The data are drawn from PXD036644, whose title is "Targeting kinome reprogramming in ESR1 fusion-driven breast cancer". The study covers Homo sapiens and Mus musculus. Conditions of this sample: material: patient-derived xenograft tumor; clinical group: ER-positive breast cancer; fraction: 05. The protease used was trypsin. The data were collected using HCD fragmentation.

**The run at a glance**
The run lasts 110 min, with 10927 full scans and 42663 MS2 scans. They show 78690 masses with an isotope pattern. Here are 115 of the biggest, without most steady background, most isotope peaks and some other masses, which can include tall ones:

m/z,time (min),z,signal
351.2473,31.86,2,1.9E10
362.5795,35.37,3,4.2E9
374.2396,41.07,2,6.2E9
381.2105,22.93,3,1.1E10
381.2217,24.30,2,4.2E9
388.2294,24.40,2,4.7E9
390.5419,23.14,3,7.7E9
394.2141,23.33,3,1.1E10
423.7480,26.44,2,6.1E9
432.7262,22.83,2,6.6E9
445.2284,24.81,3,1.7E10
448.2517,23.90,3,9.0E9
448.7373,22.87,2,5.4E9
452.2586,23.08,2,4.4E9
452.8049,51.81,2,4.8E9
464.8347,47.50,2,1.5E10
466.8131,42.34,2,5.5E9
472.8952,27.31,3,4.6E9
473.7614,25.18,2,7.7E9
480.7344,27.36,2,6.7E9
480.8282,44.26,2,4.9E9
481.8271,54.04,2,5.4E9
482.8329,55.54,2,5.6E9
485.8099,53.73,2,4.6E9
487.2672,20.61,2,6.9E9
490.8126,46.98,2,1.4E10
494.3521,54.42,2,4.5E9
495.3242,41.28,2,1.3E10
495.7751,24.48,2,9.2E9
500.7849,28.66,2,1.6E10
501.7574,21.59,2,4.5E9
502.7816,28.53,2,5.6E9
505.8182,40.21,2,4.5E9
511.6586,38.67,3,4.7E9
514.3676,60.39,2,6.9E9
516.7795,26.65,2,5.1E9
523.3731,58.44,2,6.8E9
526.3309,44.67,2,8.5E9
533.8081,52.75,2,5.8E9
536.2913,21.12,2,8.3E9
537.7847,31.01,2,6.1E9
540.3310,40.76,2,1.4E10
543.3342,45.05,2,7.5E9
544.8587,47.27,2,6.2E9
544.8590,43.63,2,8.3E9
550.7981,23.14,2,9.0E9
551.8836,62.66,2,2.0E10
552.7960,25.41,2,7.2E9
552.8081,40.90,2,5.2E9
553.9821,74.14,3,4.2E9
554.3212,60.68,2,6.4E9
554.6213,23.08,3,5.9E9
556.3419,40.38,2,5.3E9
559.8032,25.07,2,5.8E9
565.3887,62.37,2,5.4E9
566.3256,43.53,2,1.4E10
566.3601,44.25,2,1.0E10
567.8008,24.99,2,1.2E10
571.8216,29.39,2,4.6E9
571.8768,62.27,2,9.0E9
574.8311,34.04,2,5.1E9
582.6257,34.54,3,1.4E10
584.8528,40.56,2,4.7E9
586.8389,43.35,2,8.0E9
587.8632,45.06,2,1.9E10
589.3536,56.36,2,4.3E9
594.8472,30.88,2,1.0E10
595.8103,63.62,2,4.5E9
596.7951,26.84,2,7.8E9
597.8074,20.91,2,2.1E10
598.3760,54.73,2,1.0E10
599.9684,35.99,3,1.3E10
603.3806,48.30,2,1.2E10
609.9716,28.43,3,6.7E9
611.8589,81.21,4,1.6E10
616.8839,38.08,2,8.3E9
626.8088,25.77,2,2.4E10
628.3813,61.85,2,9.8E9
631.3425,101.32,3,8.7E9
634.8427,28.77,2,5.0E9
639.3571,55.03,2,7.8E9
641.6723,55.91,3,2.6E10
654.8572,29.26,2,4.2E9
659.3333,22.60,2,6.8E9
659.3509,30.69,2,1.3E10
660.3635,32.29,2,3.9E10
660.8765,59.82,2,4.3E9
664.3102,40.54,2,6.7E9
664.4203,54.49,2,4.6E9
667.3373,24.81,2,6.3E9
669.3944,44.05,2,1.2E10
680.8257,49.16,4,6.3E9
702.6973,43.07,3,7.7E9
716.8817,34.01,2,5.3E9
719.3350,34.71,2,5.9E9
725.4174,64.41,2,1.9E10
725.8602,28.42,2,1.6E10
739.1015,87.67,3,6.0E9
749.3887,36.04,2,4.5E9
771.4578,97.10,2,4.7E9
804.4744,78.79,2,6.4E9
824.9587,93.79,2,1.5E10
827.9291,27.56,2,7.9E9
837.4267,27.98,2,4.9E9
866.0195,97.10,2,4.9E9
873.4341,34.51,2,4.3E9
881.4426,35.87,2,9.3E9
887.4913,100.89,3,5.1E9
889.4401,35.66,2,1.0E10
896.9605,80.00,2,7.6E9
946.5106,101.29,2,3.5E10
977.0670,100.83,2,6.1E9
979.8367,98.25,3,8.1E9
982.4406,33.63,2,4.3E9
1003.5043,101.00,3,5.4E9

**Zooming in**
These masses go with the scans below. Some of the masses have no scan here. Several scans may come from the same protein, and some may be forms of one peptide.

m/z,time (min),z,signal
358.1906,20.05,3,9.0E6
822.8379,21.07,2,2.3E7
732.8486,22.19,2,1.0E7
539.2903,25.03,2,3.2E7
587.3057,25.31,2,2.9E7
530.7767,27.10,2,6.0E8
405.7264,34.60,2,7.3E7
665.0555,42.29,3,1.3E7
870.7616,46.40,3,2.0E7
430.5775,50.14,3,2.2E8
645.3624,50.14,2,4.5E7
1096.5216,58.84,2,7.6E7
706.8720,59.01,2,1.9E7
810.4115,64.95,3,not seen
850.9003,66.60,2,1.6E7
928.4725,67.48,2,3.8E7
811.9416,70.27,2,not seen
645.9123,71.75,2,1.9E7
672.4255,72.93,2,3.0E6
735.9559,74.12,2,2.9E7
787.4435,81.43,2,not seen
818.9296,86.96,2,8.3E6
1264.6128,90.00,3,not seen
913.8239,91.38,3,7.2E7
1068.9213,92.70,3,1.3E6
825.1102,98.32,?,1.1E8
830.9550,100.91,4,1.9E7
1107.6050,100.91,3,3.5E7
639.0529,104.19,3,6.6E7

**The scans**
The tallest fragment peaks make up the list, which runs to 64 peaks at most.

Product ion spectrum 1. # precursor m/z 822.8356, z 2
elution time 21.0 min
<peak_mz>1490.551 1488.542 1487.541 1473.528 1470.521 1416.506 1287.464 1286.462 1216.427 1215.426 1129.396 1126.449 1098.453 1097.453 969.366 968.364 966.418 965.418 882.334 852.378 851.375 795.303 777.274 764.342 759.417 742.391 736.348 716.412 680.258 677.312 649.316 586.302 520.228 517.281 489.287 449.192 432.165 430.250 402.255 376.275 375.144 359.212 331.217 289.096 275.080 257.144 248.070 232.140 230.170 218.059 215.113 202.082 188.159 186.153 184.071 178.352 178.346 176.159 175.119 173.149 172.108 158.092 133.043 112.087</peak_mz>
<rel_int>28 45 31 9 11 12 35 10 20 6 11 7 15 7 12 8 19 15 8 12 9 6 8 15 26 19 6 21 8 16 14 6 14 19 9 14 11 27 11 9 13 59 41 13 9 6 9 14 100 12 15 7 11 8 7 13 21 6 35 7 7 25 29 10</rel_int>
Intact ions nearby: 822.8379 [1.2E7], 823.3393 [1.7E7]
Annotated peaks: imm R-NH3 (112.087); imm C(cam) (133.043); y1-NH3 (158.092); y1 (175.119); y2-NH3 (215.113); intact tag (230.170); y2 (232.140); internal GC[Carbamidomethyl]G (275.080); internal C[Carbamidomethyl]AG (289.096); a1 (331.217); b1 (359.212); y3-NH3 (375.144); a2 (402.255); b2 (430.250); y4-NH3 (432.165); y4 (449.192); a3 (489.287); b3 (517.281); y5 (520.228); a4 (649.316); b4 (677.312); y6 (680.258); a5 (736.348); b5 (764.342); y7-NH3 (777.274); b6 (851.375); b7 (965.418); y9 (968.364); y11 (1215.426); y12 (1286.462)
Potential peptides:
* [TMT6plex]-EASC[Carbamidomethyl]SSNC[Carbamidomethyl]AGC[Carbamidomethyl]GR [confident, 99%]

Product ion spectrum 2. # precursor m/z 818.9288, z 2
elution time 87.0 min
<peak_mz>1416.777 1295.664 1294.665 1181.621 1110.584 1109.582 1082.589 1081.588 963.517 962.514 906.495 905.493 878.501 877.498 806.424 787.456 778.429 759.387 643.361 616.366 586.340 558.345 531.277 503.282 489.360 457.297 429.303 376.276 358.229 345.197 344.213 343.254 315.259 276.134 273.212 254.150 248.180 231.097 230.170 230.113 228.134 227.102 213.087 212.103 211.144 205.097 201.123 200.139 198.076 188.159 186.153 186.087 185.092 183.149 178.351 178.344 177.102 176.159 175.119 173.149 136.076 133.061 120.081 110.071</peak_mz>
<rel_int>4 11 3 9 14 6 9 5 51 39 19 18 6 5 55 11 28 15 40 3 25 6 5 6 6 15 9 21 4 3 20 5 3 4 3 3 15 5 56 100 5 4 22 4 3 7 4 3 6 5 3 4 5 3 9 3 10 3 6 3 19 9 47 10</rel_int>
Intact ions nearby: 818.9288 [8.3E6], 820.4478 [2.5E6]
Annotated peaks: imm F (120.081); y1 (133.061); imm Y (136.076); internal GF-CO (177.102); internal LP-CO (183.149); internal AN (186.087); internal NL-CO (200.139); internal GF (205.097); internal LP (211.144); y2-H2O (212.103); y2-NH3 (213.087); internal NL (228.134); y2 (230.113); intact tag (230.170); internal GFA (276.134); b1 (344.213); a2 (429.303); b2 (457.297); a3 (558.345); b3 (586.340); b4 (643.361); a5 (778.429); b5 (806.424); a6 (877.498); b6 (905.493); b6 M+1 (906.495); b7 (962.514); a8 (1081.588); b8 (1109.582); b10 (1294.665)
Potential peptides:
* [TMT6plex]-NLEGYVGFANLPN [confident, 99%]

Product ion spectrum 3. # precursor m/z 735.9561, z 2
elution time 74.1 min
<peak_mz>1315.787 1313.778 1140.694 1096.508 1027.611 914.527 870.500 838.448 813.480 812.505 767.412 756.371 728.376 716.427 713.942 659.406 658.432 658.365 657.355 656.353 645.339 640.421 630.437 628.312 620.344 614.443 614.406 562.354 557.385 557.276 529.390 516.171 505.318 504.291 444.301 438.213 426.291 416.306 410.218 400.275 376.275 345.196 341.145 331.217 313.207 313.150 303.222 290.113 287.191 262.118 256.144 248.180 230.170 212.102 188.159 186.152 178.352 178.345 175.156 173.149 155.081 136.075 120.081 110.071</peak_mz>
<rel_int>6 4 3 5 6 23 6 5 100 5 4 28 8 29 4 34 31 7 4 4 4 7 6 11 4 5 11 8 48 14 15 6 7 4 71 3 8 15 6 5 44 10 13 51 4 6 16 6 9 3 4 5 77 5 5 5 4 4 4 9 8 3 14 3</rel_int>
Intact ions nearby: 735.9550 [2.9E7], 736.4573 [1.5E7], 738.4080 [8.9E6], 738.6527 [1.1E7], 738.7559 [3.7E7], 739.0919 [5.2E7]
Annotated peaks: internal PG (155.081); intact tag (230.170); a1 (303.222); b1 (331.217); y1 (376.275); a2 (416.306); b2-H2O (426.291); internal PGPW (438.213); b2 (444.301); a3 (529.390); b3 (557.385); y2 (562.354); a4 (630.437); b4-H2O (640.421); b4 (658.432); y3 (659.406); y4 (716.427); b6 (812.505); y5 (813.480); y6 (914.527); y7 (1027.611); y8 (1140.694)
Potential peptides:
* [TMT6plex]-TLITPGPWK[TMT6plex] [confident, 99%]

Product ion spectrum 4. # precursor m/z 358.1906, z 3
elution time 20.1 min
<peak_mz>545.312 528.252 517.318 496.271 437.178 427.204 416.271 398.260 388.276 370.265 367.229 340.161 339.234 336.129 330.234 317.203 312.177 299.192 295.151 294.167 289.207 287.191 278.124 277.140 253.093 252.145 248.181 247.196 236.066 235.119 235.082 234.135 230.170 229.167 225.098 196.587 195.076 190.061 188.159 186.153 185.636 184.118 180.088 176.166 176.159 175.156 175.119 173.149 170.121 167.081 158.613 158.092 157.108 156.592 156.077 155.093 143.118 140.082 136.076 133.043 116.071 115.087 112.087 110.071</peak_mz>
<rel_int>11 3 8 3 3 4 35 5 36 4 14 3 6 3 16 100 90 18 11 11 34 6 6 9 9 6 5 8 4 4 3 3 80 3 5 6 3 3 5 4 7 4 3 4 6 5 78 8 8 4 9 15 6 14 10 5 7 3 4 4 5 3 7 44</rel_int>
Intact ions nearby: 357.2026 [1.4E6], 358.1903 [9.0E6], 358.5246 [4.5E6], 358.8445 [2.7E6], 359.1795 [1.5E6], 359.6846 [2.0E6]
Annotated peaks: imm H (110.071); imm R-NH3 (112.087); y2^2+ (156.592); y1-H2O (157.108); y1-NH3 (158.092); y1 (175.119); internal DH-CO (225.098); intact tag (230.170); internal DH (253.093); a1 (289.207); y2-H2O (294.167); y2-NH3 (295.151); y2 (312.177); b1 (317.203); a2 (388.276); b2-H2O (398.260); b2 (416.271); y3 (427.204); a3 (517.318); y4 (528.252); b3 (545.312)
Potential peptides:
* [TMT6plex]-SVETDHR [confident, 99%]

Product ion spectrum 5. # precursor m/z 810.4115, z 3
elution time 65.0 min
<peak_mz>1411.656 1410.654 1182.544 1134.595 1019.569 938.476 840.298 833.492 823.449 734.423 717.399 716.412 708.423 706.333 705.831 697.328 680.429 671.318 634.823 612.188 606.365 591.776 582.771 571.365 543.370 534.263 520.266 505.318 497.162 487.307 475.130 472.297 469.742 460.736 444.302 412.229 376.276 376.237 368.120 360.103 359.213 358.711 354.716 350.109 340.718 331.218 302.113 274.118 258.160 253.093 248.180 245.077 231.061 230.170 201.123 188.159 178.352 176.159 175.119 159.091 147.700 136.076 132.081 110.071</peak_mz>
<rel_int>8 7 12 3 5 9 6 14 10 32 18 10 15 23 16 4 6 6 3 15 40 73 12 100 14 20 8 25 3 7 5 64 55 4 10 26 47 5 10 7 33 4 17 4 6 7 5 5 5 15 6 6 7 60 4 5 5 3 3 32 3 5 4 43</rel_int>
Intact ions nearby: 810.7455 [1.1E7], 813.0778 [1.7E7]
Annotated peaks: imm H (110.071); imm W (159.091); intact tag (230.170); internal DD (231.061); internal DE (245.077); internal HD (253.093); internal DW-CO (274.118); internal DW (302.113); a1 (331.218); b4^2+ (354.716); y4-H2O^2+ (358.711); b1 (359.213); internal DDE (360.103); internal HDD (368.120); y1 (376.276); b5^2+ (412.229); a2 (444.302); b6-H2O^2+ (460.736); b6^2+ (469.742); b2 (472.297); internal DDED (475.130); y2-H2O (487.307); internal HDDE (497.162); y2 (505.318); b7^2+ (534.263); a3 (543.370); b3 (571.365); b8-H2O^2+ (582.771); b8^2+ (591.776); y3 (606.365); a4 (680.429); b10^2+ (705.831); b10^2+ M+1 (706.333); b4 (708.423); y4-H2O (716.412); y4-NH3 (717.399); y4 (734.423); b5 (823.449); y5 (833.492); b6 (938.476); y6 (1019.569); y7 (1134.595); b8 (1182.544); b10 (1410.654); b10 M+1 (1411.656)
Potential peptides:
* [TMT6plex]-ELVHDDEDIDWVQTEK[TMT6plex] [confident, 99%]

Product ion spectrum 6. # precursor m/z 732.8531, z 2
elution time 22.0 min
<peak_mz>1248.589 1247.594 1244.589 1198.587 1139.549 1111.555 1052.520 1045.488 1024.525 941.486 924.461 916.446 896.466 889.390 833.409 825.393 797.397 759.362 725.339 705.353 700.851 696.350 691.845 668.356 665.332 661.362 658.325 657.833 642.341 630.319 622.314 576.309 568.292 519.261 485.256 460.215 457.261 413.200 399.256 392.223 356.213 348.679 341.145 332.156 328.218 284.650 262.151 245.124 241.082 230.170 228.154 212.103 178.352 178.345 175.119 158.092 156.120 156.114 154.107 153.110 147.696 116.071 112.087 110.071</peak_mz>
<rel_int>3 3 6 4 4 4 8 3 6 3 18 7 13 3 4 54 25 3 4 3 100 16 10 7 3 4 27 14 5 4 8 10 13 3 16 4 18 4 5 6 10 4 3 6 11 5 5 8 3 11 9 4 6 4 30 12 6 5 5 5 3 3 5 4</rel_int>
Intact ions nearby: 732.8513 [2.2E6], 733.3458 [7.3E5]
Annotated peaks: none
Potential peptides: no peptide assigned

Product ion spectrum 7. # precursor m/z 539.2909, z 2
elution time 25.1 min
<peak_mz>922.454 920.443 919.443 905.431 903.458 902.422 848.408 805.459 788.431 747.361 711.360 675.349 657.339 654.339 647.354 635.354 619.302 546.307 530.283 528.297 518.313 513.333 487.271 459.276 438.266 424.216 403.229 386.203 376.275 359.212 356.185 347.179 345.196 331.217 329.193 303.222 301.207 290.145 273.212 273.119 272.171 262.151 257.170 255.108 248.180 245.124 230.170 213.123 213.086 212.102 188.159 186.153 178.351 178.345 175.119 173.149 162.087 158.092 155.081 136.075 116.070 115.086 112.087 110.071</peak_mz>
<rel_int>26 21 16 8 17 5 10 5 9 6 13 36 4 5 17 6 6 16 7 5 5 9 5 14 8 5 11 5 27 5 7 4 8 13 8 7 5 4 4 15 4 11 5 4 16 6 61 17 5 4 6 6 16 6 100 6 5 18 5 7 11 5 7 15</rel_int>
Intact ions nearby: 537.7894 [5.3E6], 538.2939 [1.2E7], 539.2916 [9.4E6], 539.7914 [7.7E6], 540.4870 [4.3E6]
Annotated peaks: imm R-NH3 (112.087); y1-NH3 (158.092); y1 (175.119); intact tag (230.170); y2-NH3 (273.119); y2 (290.145); a1 (303.222); b1 (331.217); y3-NH3 (386.203); y3 (403.229); b2 (459.276); a3 (518.313); b3-H2O (528.297); prec-H2O^2+ (530.283); b3 (546.307); y5 (619.302); a4 (647.354); b4-H2O (657.339); b4 (675.349); y6 (747.361); b5 (788.431); b6 (903.458)
Potential peptides:
* [TMT6plex]-TQSELDR [confident, 99%]

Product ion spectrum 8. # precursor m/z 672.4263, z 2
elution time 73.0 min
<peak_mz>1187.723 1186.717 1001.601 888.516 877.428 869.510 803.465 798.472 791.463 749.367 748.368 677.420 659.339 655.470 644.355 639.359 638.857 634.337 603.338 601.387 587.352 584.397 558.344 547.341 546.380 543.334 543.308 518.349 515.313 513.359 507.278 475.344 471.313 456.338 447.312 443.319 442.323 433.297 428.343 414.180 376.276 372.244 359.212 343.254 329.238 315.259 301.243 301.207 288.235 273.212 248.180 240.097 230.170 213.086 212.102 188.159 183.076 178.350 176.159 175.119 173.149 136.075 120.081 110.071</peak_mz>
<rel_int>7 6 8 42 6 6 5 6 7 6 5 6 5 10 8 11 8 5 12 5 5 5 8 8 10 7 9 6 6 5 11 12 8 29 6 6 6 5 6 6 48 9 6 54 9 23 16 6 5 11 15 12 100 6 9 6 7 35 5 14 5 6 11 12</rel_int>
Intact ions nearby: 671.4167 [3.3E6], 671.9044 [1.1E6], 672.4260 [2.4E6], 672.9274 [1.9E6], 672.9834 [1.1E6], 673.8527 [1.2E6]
Annotated peaks: intact tag (230.170); a1 (315.259); b1 (343.254); y1 (376.276); internal PNMA (414.180); a2 (428.343); b2 (456.338); y2 (475.344); y3 (546.380); y4 (677.420); y5 (791.463); b5 (798.472); b6 (869.510); y6 (888.516); y7 (1001.601)
Potential peptides:
* [TMT6plex]-LLPNMAVK[TMT6plex] [confident, 99%]

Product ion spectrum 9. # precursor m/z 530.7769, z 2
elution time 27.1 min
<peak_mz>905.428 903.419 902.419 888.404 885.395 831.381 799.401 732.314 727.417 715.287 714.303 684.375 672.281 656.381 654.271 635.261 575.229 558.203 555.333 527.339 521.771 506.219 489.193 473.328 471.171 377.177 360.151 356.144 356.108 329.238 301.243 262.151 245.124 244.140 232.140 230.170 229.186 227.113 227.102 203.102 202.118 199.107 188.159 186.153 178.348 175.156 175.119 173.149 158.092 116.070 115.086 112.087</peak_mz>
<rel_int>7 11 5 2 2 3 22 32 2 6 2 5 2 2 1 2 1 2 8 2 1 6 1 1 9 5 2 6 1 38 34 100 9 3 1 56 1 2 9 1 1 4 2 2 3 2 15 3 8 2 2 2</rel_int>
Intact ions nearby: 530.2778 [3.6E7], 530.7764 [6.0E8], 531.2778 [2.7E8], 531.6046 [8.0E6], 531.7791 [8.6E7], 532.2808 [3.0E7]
Annotated peaks: imm R-NH3 (112.087); y1-NH3 (158.092); y1 (175.119); internal PE-CO (199.107); internal PE (227.102); intact tag (230.170); y2-H2O (244.140); y2-NH3 (245.124); y2 (262.151); a1 (301.243); b1 (329.238); internal PEE (356.144); y3-NH3 (360.151); y3 (377.177); internal PEED (471.171); y4-NH3 (489.193); y4 (506.219); prec-H2O^2+ (521.771); a3 (527.339); b3 (555.333); internal PEEDS (558.203); y5 (635.261); a4 (656.381); b4 (684.375); y6-H2O (714.303); y6-NH3 (715.287); y6 (732.314); b5 (799.401)
Potential peptides:
* [TMT6plex]-VPEEDSR [confident, 99%]

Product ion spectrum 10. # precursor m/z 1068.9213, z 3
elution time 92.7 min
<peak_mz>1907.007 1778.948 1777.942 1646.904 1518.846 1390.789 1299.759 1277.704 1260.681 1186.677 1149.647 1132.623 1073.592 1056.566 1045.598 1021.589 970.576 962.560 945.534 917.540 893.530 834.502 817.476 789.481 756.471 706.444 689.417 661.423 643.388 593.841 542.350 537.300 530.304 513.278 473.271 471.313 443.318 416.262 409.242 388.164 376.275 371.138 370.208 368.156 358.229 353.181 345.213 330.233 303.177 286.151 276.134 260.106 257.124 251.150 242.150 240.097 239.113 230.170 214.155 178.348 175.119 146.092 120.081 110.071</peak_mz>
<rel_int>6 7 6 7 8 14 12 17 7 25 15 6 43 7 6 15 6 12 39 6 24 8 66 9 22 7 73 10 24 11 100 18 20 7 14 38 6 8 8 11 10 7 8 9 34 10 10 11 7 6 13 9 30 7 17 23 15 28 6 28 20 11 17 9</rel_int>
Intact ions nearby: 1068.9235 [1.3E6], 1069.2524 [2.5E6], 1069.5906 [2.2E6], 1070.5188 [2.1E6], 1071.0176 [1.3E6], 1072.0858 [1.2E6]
Annotated peaks: imm H (110.071); imm F (120.081); y1 (175.119); internal QL-CO (214.155); intact tag (230.170); internal QL (242.150); internal HL (251.150); internal QQ (257.124); internal QM (260.106); internal FQ (276.134); y2-NH3 (286.151); y2 (303.177); a1 (330.233); b1 (358.229); internal QQL (370.208); internal QMQ (388.164); y3 (416.262); a2 (443.318); b2 (471.313); y4-NH3 (513.278); y4 (530.304); b3 (542.350); y5 (643.388); a4 (661.423); b4 (689.417); y6 (756.471); a5 (789.481); b5 (817.476); y7 (893.530); a6 (917.540); b6 (945.534); y8 (1021.589); a7 (1045.598); b7-NH3 (1056.566); b7 (1073.592); y9-NH3 (1132.623); y9 (1149.647); b8 (1186.677); y10-NH3 (1260.681); y10 (1277.704); b9 (1299.759); y11 (1390.789); y12 (1518.846); y13 (1646.904); y14 (1777.942); y14 M+1 (1778.948)
Potential peptides:
* [TMT6plex]-QLAFQQQLLQMQQLQQQHLLNLQR [confident, 99%]

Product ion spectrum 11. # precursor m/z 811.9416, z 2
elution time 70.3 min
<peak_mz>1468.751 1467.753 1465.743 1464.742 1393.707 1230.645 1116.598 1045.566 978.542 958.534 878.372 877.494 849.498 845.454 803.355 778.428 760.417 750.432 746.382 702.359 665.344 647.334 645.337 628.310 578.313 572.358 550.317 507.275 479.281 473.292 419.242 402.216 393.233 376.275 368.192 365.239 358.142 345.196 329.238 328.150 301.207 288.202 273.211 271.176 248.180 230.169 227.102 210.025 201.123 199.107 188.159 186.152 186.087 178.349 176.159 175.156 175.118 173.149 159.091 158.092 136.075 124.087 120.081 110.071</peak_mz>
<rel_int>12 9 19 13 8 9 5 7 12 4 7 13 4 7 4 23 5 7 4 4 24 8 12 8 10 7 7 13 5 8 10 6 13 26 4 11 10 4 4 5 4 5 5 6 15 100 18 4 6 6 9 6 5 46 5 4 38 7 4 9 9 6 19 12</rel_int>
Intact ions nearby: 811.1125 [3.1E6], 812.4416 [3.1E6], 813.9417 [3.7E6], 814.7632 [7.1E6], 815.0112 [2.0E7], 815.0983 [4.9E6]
Annotated peaks: imm Y (136.075); y1-NH3 (158.092); y1 (175.118); intact tag (230.169); y2-NH3 (271.176); y2 (288.202); internal TPE (328.150); internal PEM (358.142); a1 (365.239); b1 (393.233); y3-NH3 (402.216); y3 (419.242); a2 (479.281); b2 (507.275); a3 (550.317); b3 (578.313); y5-NH3 (628.310); y5 (645.337); b4-H2O (647.334); b4 (665.344); y6 (746.382); a5 (750.432); b5-H2O (760.417); b5 (778.428); y7 (845.454); a6 (849.498); b6 (877.494); y8 (958.534); b7 (978.542); y9 (1045.566); y10 (1116.598); y11 (1230.645)
Potential peptides:
* [TMT6plex]-YNASLVTPEMLR [confident, 99%]

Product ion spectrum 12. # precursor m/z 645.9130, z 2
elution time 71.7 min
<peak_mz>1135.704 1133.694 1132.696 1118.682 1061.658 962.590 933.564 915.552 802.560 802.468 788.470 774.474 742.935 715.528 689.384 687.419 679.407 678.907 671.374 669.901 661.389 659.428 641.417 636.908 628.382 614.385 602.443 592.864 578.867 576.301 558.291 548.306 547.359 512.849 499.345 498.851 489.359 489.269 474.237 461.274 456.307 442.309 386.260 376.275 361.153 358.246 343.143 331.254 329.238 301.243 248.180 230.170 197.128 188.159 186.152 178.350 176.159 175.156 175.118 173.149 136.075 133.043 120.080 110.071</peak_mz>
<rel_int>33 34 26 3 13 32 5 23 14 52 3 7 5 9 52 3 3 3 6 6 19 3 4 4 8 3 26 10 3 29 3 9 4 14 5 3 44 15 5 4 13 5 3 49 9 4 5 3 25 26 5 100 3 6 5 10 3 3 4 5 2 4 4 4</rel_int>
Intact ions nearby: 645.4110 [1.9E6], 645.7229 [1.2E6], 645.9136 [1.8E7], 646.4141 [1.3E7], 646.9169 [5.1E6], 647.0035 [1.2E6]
Annotated peaks: imm C(cam) (133.043); intact tag (230.170); a1 (301.243); b1 (329.238); internal C[Carbamidomethyl]SL-H2O (343.143); internal C[Carbamidomethyl]SL (361.153); y1 (376.275); a2 (461.274); internal C[Carbamidomethyl]SLI (474.237); b2 (489.269); y2 (489.359); a3 (548.306); b3-H2O (558.291); b3 (576.301); y3 (602.443); prec-H2O^2+ (636.908); a4 (661.389); b4-H2O (671.374); b4 (689.384); y4 (715.528); a5 (774.474); b5 (802.468); y5 (802.560); b6 (915.552); y6 (962.590)
Potential peptides:
* [TMT6plex]-VC[Carbamidomethyl]SLILK[TMT6plex] [confident, 99%]

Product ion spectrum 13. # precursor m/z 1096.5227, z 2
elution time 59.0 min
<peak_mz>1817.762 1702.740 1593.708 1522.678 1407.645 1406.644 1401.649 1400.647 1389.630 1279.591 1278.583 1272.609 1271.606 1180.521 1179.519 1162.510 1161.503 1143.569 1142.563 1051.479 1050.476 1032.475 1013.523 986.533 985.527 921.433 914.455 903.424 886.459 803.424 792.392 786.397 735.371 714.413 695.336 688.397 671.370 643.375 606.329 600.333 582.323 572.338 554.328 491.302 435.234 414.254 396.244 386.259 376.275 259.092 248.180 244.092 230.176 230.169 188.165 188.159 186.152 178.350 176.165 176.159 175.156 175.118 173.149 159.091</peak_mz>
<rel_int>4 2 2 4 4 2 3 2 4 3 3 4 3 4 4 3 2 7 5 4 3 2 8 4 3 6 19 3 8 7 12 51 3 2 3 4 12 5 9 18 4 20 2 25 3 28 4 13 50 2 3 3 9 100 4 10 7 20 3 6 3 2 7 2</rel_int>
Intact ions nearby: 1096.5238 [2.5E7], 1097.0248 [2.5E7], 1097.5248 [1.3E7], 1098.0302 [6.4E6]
Annotated peaks: imm W (159.091); intact tag (230.169); internal DQ (244.092); internal EE (259.092); y1 (376.275); a2 (386.259); b2-H2O (396.244); b2 (414.254); y2 (491.302); a3 (572.338); b3-H2O (582.323); b3 (600.333); y3 (606.329); a4 (643.375); b4 (671.370); y4 (735.371); b5 (786.397); y5 (792.392); a6 (886.459); y6-H2O (903.424); b6 (914.455); y6 (921.433); a7 (985.527); a7 M+1 (986.533); b7 (1013.523); y7-H2O (1032.475); y7 (1050.476); y7 M+1 (1051.479); b8 (1142.563); b8 M+1 (1143.569); y8-H2O (1161.503); y8-H2O M+1 (1162.510); y8 (1179.519); y8 M+1 (1180.521); b9 (1271.606); b9 M+1 (1272.609); y9 (1278.583); y9 M+1 (1279.591); y10-NH3 (1389.630); b10 (1400.647); b10 M+1 (1401.649); y10 (1406.644); y10 M+1 (1407.645)
Potential peptides:
* [TMT6plex]-PSWADQVEEEGEDDK[TMT6plex] [confident, 99%]

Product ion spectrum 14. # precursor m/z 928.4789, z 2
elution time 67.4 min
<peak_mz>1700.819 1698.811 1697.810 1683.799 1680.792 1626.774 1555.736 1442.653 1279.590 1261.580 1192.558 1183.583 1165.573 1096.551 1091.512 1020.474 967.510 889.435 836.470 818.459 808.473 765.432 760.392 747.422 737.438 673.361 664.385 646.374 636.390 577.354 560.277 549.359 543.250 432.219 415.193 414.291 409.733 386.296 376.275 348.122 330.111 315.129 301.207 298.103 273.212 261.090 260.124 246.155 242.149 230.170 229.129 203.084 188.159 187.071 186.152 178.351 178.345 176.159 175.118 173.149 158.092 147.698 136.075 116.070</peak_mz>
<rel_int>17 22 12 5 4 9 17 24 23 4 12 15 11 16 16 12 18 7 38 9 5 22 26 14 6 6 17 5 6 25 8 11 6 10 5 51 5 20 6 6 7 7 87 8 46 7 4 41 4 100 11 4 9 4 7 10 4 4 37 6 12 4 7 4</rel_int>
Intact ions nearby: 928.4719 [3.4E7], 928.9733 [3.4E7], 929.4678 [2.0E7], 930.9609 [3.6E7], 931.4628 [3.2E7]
Annotated peaks: imm Y (136.075); y1-NH3 (158.092); y1 (175.118); internal GE (187.071); internal AM (203.084); y2-NH3 (229.129); intact tag (230.170); internal IQ (242.149); y2 (246.155); internal STA (260.124); internal ME (261.090); a1 (273.212); b1 (301.207); internal QGE (315.129); internal MES-H2O (330.111); internal MES (348.122); a2 (386.296); b2 (414.291); y4-NH3 (415.193); y4 (432.219); y5-NH3 (543.250); a3 (549.359); y5 (560.277); b3 (577.354); a4 (636.390); b4-H2O (646.374); b4 (664.385); y6 (673.361); a5 (737.438); b5-H2O (747.422); y7 (760.392); b5 (765.432); a6 (808.473); b6-H2O (818.459); b6 (836.470); y8 (889.435); b7 (967.510); y9 (1020.474); y10 (1091.512); b8 (1096.551); b9-H2O (1165.573); b9 (1183.583); y11 (1192.558); y12-H2O (1261.580); y12 (1279.590); y13 (1442.653); y14 (1555.736)
Potential peptides:
* [TMT6plex]-ALYSTAMESIQGEAR [probable, 90%]

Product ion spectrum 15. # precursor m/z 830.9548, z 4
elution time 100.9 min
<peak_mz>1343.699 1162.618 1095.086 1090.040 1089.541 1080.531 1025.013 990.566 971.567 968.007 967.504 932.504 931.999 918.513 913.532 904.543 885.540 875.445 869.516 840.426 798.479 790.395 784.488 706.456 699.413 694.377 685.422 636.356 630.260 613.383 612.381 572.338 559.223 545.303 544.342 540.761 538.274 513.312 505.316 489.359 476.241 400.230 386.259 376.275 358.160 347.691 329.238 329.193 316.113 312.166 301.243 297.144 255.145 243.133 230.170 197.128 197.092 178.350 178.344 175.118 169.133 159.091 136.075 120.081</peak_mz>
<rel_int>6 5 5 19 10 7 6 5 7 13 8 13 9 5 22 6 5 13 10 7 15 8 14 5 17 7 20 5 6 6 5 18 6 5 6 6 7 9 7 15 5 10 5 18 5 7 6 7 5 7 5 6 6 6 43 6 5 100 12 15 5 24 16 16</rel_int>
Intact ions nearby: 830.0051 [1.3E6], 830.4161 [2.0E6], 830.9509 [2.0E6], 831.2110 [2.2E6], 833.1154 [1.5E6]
Annotated peaks: imm Y (136.075); imm W (159.091); y1 (175.118); intact tag (230.170); y2-NH3 (255.145); a1 (301.243); y3-NH3 (312.166); y3 (329.193); b1 (329.238); b2 (386.259); y4 (400.230); y5 (513.312); a3 (544.342); b3 (572.338); y6 (612.381); internal DYK[TMT6plex] (636.356); b4 (685.422); y7 (699.413); b5 (784.488); y8 (798.479); y9 (869.516); a6 (885.540); b6 (913.532)
Potential peptides:
* [TMT6plex]-VGWLVEWQDYK[TMT6plex]PVEYTAVSVLAGPR [confident, 99%]

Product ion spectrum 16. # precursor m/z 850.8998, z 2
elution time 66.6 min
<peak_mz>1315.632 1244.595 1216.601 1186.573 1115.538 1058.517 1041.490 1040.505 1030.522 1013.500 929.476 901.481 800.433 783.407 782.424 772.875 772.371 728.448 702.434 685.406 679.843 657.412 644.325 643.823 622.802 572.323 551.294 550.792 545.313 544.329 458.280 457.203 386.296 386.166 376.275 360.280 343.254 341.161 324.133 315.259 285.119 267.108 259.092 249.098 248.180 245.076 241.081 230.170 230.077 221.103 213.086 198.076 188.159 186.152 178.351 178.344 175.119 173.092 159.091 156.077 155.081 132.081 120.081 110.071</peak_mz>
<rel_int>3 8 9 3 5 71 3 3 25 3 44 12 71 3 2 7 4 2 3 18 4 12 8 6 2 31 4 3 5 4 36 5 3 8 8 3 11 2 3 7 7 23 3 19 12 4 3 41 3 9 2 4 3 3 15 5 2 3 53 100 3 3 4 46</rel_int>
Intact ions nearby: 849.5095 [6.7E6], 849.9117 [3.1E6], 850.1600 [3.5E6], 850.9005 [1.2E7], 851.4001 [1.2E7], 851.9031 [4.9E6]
Annotated peaks: imm H (110.071); internal AT-H2O (155.081); y1 (156.077); imm W (159.091); internal AT (173.092); internal DN (230.077); intact tag (230.170); internal EE-H2O (241.081); internal DE (245.076); internal EE (259.092); y2-H2O (267.108); y2 (285.119); a1 (315.259); b1 (343.254); y3 (386.166); y4 (457.203); b2 (458.280); a3 (544.329); b3 (572.323); a4 (657.412); b4 (685.406); b5-H2O (782.424); b5-NH3 (783.407); b5 (800.433); a6 (901.481); b6 (929.476); a7 (1030.522); b7-H2O (1040.505); b7-NH3 (1041.490); b7 (1058.517); a8 (1216.601); b8 (1244.595); b9 (1315.632)
Potential peptides:
* [TMT6plex]-LDNLDEEWATEH [confident, 99%]

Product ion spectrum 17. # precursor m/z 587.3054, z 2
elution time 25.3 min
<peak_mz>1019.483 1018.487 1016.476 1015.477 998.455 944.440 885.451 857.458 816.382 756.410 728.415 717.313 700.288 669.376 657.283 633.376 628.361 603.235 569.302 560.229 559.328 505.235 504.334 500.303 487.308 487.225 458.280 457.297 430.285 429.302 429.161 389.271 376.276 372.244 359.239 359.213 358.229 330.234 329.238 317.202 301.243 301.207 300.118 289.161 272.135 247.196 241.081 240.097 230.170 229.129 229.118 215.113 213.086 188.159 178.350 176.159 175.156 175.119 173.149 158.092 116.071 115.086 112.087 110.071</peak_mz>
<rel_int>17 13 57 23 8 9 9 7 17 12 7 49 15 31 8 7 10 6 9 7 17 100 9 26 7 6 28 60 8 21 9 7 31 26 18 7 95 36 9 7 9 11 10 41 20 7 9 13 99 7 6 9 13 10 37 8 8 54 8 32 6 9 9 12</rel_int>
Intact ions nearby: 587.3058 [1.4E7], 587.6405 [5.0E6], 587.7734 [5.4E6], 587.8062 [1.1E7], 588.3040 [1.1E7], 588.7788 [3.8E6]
Annotated peaks: imm R-NH3 (112.087); y1-NH3 (158.092); y1 (175.119); internal PD (213.086); y2-NH3 (215.113); intact tag (230.170); y3-NH3 (272.135); y3 (289.161); internal PDS (300.118); a1 (330.234); b1 (358.229); internal PDSE (429.161); a2 (429.302); b2 (457.297); y5-H2O (487.225); y5 (505.235); y6-NH3 (603.235); b4 (669.376); y7-NH3 (700.288); y7 (717.313); a5 (728.415); b5 (756.410); y8 (816.382); a6 (857.458); b6 (885.451)
Potential peptides:
* [TMT6plex]-QVPDSEGGR [confident, 99%]

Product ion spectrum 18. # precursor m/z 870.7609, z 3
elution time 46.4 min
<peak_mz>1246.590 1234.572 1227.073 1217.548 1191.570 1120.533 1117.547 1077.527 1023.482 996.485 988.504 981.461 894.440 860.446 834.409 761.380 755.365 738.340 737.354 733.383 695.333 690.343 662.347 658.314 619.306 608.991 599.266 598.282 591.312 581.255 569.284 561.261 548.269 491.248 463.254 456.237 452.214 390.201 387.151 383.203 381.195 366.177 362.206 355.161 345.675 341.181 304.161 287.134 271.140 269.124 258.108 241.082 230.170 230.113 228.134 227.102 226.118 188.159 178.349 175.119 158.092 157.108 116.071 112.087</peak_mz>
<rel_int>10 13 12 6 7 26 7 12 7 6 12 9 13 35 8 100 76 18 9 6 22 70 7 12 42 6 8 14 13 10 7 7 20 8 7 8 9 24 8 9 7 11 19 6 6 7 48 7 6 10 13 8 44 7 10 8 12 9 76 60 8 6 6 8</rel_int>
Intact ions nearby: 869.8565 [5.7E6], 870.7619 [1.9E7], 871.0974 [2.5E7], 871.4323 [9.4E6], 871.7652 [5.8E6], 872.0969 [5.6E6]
Annotated peaks: imm R-NH3 (112.087); y1-H2O (157.108); y1-NH3 (158.092); y1 (175.119); internal PGA (226.118); internal PE (227.102); internal VQ (228.134); internal TGA (230.113); intact tag (230.170); internal QE (258.108); internal GAAA (271.140); y2-NH3 (287.134); y2 (304.161); internal PGAE (355.161); a1 (362.206); internal PER (383.203); internal QEE (387.151); b1 (390.201); internal PPGAE (452.214); y8^2+ (456.237); a2 (463.254); b2 (491.248); b3 (548.269); y5 (561.261); y10^2+ (569.284); internal PPGAEE (581.255); a4 (591.312); b4 (619.306); y6 (658.314); a5 (662.347); b5 (690.343); a6 (733.383); y7-H2O (737.354); y7-NH3 (738.340); y7 (755.365); b6 (761.380); b7 (860.446); y8-NH3 (894.440); b8 (988.504); y18^2+ (996.485); y9-NH3 (1023.482); b9 (1117.547); y10-NH3 (1120.533); y11-NH3 (1234.572); b10 (1246.590)
Potential peptides:
* [TMT6plex]-C[Carbamidomethyl]TGAAAVQEELNPERPPGAEER [confident, 99%]

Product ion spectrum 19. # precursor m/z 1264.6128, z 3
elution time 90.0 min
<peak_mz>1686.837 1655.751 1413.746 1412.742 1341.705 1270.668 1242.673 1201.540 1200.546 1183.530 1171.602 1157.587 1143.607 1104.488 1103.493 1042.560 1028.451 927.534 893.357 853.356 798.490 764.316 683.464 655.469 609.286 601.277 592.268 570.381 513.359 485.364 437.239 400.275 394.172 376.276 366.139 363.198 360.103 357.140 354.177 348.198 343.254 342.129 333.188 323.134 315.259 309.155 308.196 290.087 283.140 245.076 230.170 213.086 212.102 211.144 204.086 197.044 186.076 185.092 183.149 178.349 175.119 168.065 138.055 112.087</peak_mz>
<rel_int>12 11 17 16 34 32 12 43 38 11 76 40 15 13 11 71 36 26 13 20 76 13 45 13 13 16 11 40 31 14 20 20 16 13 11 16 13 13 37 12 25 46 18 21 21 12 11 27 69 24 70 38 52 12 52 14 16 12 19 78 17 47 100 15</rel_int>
Annotated peaks: none
Potential peptides: unassigned

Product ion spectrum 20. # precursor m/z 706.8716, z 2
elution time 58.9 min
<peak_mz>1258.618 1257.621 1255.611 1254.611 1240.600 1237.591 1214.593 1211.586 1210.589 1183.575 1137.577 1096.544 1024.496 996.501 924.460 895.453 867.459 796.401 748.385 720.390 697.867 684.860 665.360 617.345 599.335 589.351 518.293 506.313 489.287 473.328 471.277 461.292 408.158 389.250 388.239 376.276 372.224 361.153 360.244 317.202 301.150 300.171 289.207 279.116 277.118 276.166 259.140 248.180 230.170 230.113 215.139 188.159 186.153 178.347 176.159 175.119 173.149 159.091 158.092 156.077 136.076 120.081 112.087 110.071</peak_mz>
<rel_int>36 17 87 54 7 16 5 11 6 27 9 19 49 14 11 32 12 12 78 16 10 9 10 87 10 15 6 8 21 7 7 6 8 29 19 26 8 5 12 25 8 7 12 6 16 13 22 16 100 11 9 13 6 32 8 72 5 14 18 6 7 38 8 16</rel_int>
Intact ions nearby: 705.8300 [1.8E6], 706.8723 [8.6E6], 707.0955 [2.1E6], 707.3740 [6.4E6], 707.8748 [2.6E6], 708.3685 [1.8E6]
Annotated peaks: imm R-NH3 (112.087); imm F (120.081); y1-NH3 (158.092); y1 (175.119); internal LT (215.139); internal TQ (230.113); intact tag (230.170); y2-NH3 (259.140); y2 (276.166); internal FE (277.118); internal MF (279.116); a1 (289.207); internal ATQ (301.150); b1 (317.202); a2 (360.244); internal TQM (361.153); y3-NH3 (372.224); b2 (388.239); y3 (389.250); internal MFE (408.158); a3 (461.292); b3-H2O (471.277); b3 (489.287); y4 (518.293); a4 (589.351); b4-H2O (599.335); b4 (617.345); y5 (665.360); prec-H2O^2+ (697.867); a5 (720.390); b5 (748.385); y6 (796.401); a6 (867.459); b6 (895.453); y7 (924.460); a7 (996.501); b7 (1024.496); y9 (1096.544); b8 (1137.577)
Potential peptides:
* [TMT6plex]-SATQMFELTR [confident, 99%]

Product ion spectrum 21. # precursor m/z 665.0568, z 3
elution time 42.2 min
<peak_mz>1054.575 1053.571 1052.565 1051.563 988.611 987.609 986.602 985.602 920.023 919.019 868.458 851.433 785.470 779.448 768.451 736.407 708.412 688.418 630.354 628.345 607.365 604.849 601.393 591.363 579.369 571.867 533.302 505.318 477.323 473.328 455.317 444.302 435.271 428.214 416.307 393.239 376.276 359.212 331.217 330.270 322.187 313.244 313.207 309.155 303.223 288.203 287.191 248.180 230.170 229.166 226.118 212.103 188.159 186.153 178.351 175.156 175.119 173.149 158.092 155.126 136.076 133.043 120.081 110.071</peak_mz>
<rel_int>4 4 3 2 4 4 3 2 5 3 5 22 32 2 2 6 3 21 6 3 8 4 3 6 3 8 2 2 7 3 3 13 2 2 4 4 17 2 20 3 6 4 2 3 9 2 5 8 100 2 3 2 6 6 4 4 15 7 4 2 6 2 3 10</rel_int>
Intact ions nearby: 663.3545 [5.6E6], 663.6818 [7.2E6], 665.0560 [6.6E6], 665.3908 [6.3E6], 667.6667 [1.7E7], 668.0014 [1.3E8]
Annotated peaks: imm Y (136.076); internal PN (212.103); intact tag (230.170); a1 (303.223); internal PPN (309.155); b1 (331.217); y1 (376.276); y5^2+ (393.239); a2 (416.307); b2 (444.302); internal K[TMT6plex]P (455.317); y2 (477.323); y6^2+ (571.867); a3 (579.369); y3 (591.363); b6^2+ (604.849); b3 (607.365); y4 (688.418); a4 (708.412); b4 (736.407); y5-NH3 (768.451); y5 (785.470); b5 (851.433)
Potential peptides:
* [TMT6plex]-TLYEDK[TMT6plex]PPNTK[TMT6plex] [confident, 99%]

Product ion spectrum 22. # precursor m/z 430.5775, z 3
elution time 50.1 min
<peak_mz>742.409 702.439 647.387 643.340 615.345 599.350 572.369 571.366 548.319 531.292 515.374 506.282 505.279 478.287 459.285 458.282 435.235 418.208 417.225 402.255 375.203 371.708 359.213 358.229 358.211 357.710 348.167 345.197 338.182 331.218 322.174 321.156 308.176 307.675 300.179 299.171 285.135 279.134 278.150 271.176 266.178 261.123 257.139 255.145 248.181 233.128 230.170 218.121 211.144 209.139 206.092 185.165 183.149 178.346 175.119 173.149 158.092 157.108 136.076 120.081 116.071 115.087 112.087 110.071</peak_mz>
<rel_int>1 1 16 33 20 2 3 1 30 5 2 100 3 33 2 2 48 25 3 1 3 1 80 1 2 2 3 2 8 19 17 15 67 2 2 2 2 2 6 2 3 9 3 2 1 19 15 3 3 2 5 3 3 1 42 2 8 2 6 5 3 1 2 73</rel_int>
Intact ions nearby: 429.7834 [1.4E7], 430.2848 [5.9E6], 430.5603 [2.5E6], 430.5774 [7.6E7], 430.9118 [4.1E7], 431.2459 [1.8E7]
Annotated peaks: imm H (110.071); imm R-NH3 (112.087); imm F (120.081); imm Y (136.076); y1-H2O (157.108); y1-NH3 (158.092); y1 (175.119); internal LP-CO (183.149); internal LP (211.144); y3^2+ (218.121); intact tag (230.170); internal PY-CO (233.128); internal FH-CO (257.139); internal PY (261.123); internal FH (285.135); y2-NH3 (321.156); b3^2+ (322.174); a1 (331.218); y2 (338.182); b1 (359.213); b4^2+ (371.708); y3-H2O (417.225); y3-NH3 (418.208); y3 (435.235); a2 (478.287); b2 (506.282); y4-NH3 (531.292); y4 (548.319); a3 (615.345); b3 (643.340); y5 (647.387); b4 (742.409)
Potential peptides:
* [TMT6plex]-EFHVLPYR [confident, 99%]

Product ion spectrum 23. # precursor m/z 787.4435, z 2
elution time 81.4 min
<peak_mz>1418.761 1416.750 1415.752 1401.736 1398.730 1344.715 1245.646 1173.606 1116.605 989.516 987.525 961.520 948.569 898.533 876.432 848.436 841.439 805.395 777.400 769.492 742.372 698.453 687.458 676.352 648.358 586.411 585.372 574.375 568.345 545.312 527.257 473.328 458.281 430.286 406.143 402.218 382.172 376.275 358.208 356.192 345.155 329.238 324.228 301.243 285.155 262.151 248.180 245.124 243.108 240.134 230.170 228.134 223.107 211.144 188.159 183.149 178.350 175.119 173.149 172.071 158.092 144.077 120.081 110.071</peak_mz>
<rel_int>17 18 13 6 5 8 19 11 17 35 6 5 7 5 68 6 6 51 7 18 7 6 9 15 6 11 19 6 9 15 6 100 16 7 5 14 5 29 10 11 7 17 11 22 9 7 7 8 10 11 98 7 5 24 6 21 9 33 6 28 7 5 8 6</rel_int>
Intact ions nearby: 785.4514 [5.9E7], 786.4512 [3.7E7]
Annotated peaks: y1-NH3 (158.092); y1 (175.119); internal LP-CO (183.149); internal LP (211.144); intact tag (230.170); y2-NH3 (245.124); y2 (262.151); a1 (301.243); internal LPI (324.228); b1 (329.238); y3-NH3 (358.208); a2 (430.286); b2 (458.281); b3 (545.312); y5-NH3 (568.345); y5 (585.372); a4 (648.358); b4 (676.352); y6 (698.453); y7 (769.492); a5 (777.400); b5 (805.395); a6 (848.436); b6 (876.432); y8 (898.533); a7 (961.520); b7 (989.516); y10 (1116.605); y11 (1245.646)
Potential peptides:
* [TMT6plex]-VESMEALPILSR [confident, 99%]

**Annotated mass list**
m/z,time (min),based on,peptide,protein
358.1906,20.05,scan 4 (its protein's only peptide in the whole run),[TMT6plex]-SVETDHR,Xpnpep1 (rests on one peptide)
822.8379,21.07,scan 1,[TMT6plex]-EASC[Carbamidomethyl]SSNC[Carbamidomethyl]AGC[Carbamidomethyl]GR,Ablim1
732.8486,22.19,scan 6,no label,-
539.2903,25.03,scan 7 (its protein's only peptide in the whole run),[TMT6plex]-TQSELDR,HAUS4 (rests on one peptide)
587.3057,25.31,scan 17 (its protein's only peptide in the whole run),[TMT6plex]-QVPDSEGGR,JPT2 (rests on one peptide)
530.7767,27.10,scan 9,[TMT6plex]-VPEEDSR,HEXIM1
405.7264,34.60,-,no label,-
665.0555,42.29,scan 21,[TMT6plex]-TLYEDK[TMT6plex]PPNTK[TMT6plex],MAGI3
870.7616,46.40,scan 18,[TMT6plex]-C[Carbamidomethyl]TGAAAVQEELNPERPPGAEER,HEXIM1
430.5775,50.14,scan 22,[TMT6plex]-EFHVLPYR,ODR4
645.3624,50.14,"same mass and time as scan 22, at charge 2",[TMT6plex]-EFHVLPYR,ODR4
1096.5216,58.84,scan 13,[TMT6plex]-PSWADQVEEEGEDDK[TMT6plex],EIF3G
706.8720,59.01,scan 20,[TMT6plex]-SATQMFELTR,DAAM1
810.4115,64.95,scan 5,[TMT6plex]-ELVHDDEDIDWVQTEK[TMT6plex],PRKCZ
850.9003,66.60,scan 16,[TMT6plex]-LDNLDEEWATEH,ODR4
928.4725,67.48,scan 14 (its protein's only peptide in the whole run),[TMT6plex]-ALYSTAMESIQGEAR,PIP5K1A (or a close relative) (rests on one peptide)
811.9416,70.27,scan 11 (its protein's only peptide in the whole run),[TMT6plex]-YNASLVTPEMLR,Atp7a (rests on one peptide)
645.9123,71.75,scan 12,[TMT6plex]-VC[Carbamidomethyl]SLILK[TMT6plex],CAMSAP1
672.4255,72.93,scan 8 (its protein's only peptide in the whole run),[TMT6plex]-LLPNMAVK[TMT6plex],BARD1 (rests on one peptide)
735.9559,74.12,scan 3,[TMT6plex]-TLITPGPWK[TMT6plex],MAGI3
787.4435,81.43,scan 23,[TMT6plex]-VESMEALPILSR,CAMSAP1
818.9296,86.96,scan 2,[TMT6plex]-NLEGYVGFANLPN,SEPTIN7
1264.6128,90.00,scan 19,no label,-
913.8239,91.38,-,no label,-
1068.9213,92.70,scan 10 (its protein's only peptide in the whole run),[TMT6plex]-QLAFQQQLLQMQQLQQQHLLNLQR,FOXP4 (rests on one peptide)
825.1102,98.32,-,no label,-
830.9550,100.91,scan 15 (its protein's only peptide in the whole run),[TMT6plex]-VGWLVEWQDYK[TMT6plex]PVEYTAVSVLAGPR,NUDT9 (rests on one peptide)
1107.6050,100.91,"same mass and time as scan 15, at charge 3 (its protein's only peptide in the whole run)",[TMT6plex]-VGWLVEWQDYK[TMT6plex]PVEYTAVSVLAGPR,NUDT9 (rests on one peptide)
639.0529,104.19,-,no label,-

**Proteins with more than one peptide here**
- Scans 3 and 21: 2 peptides of Membrane-associated guanylate kinase, WW and PDZ domain-containing protein 3 (MAGI3, Q5TCQ9). These scans cover residues 713-723 and 1455-1463 of its 1481 residues.
- Scans 9 and 18: 2 peptides of Protein HEXIM1 (HEXIM1, O94992). These scans cover residues 18-46 of its 359 residues.
- Scans 12 and 23: 2 peptides of Calmodulin-regulated spectrin-associated protein 1 (CAMSAP1, Q5T5Y3). These scans cover residues 91-97 and 1425-1436 of its 1602 residues.
- Scans 16 and 22: 2 peptides of Protein odr-4 homolog (ODR4, Q5SWX8). These scans cover residues 64-75 and 338-345 of its 454 residues.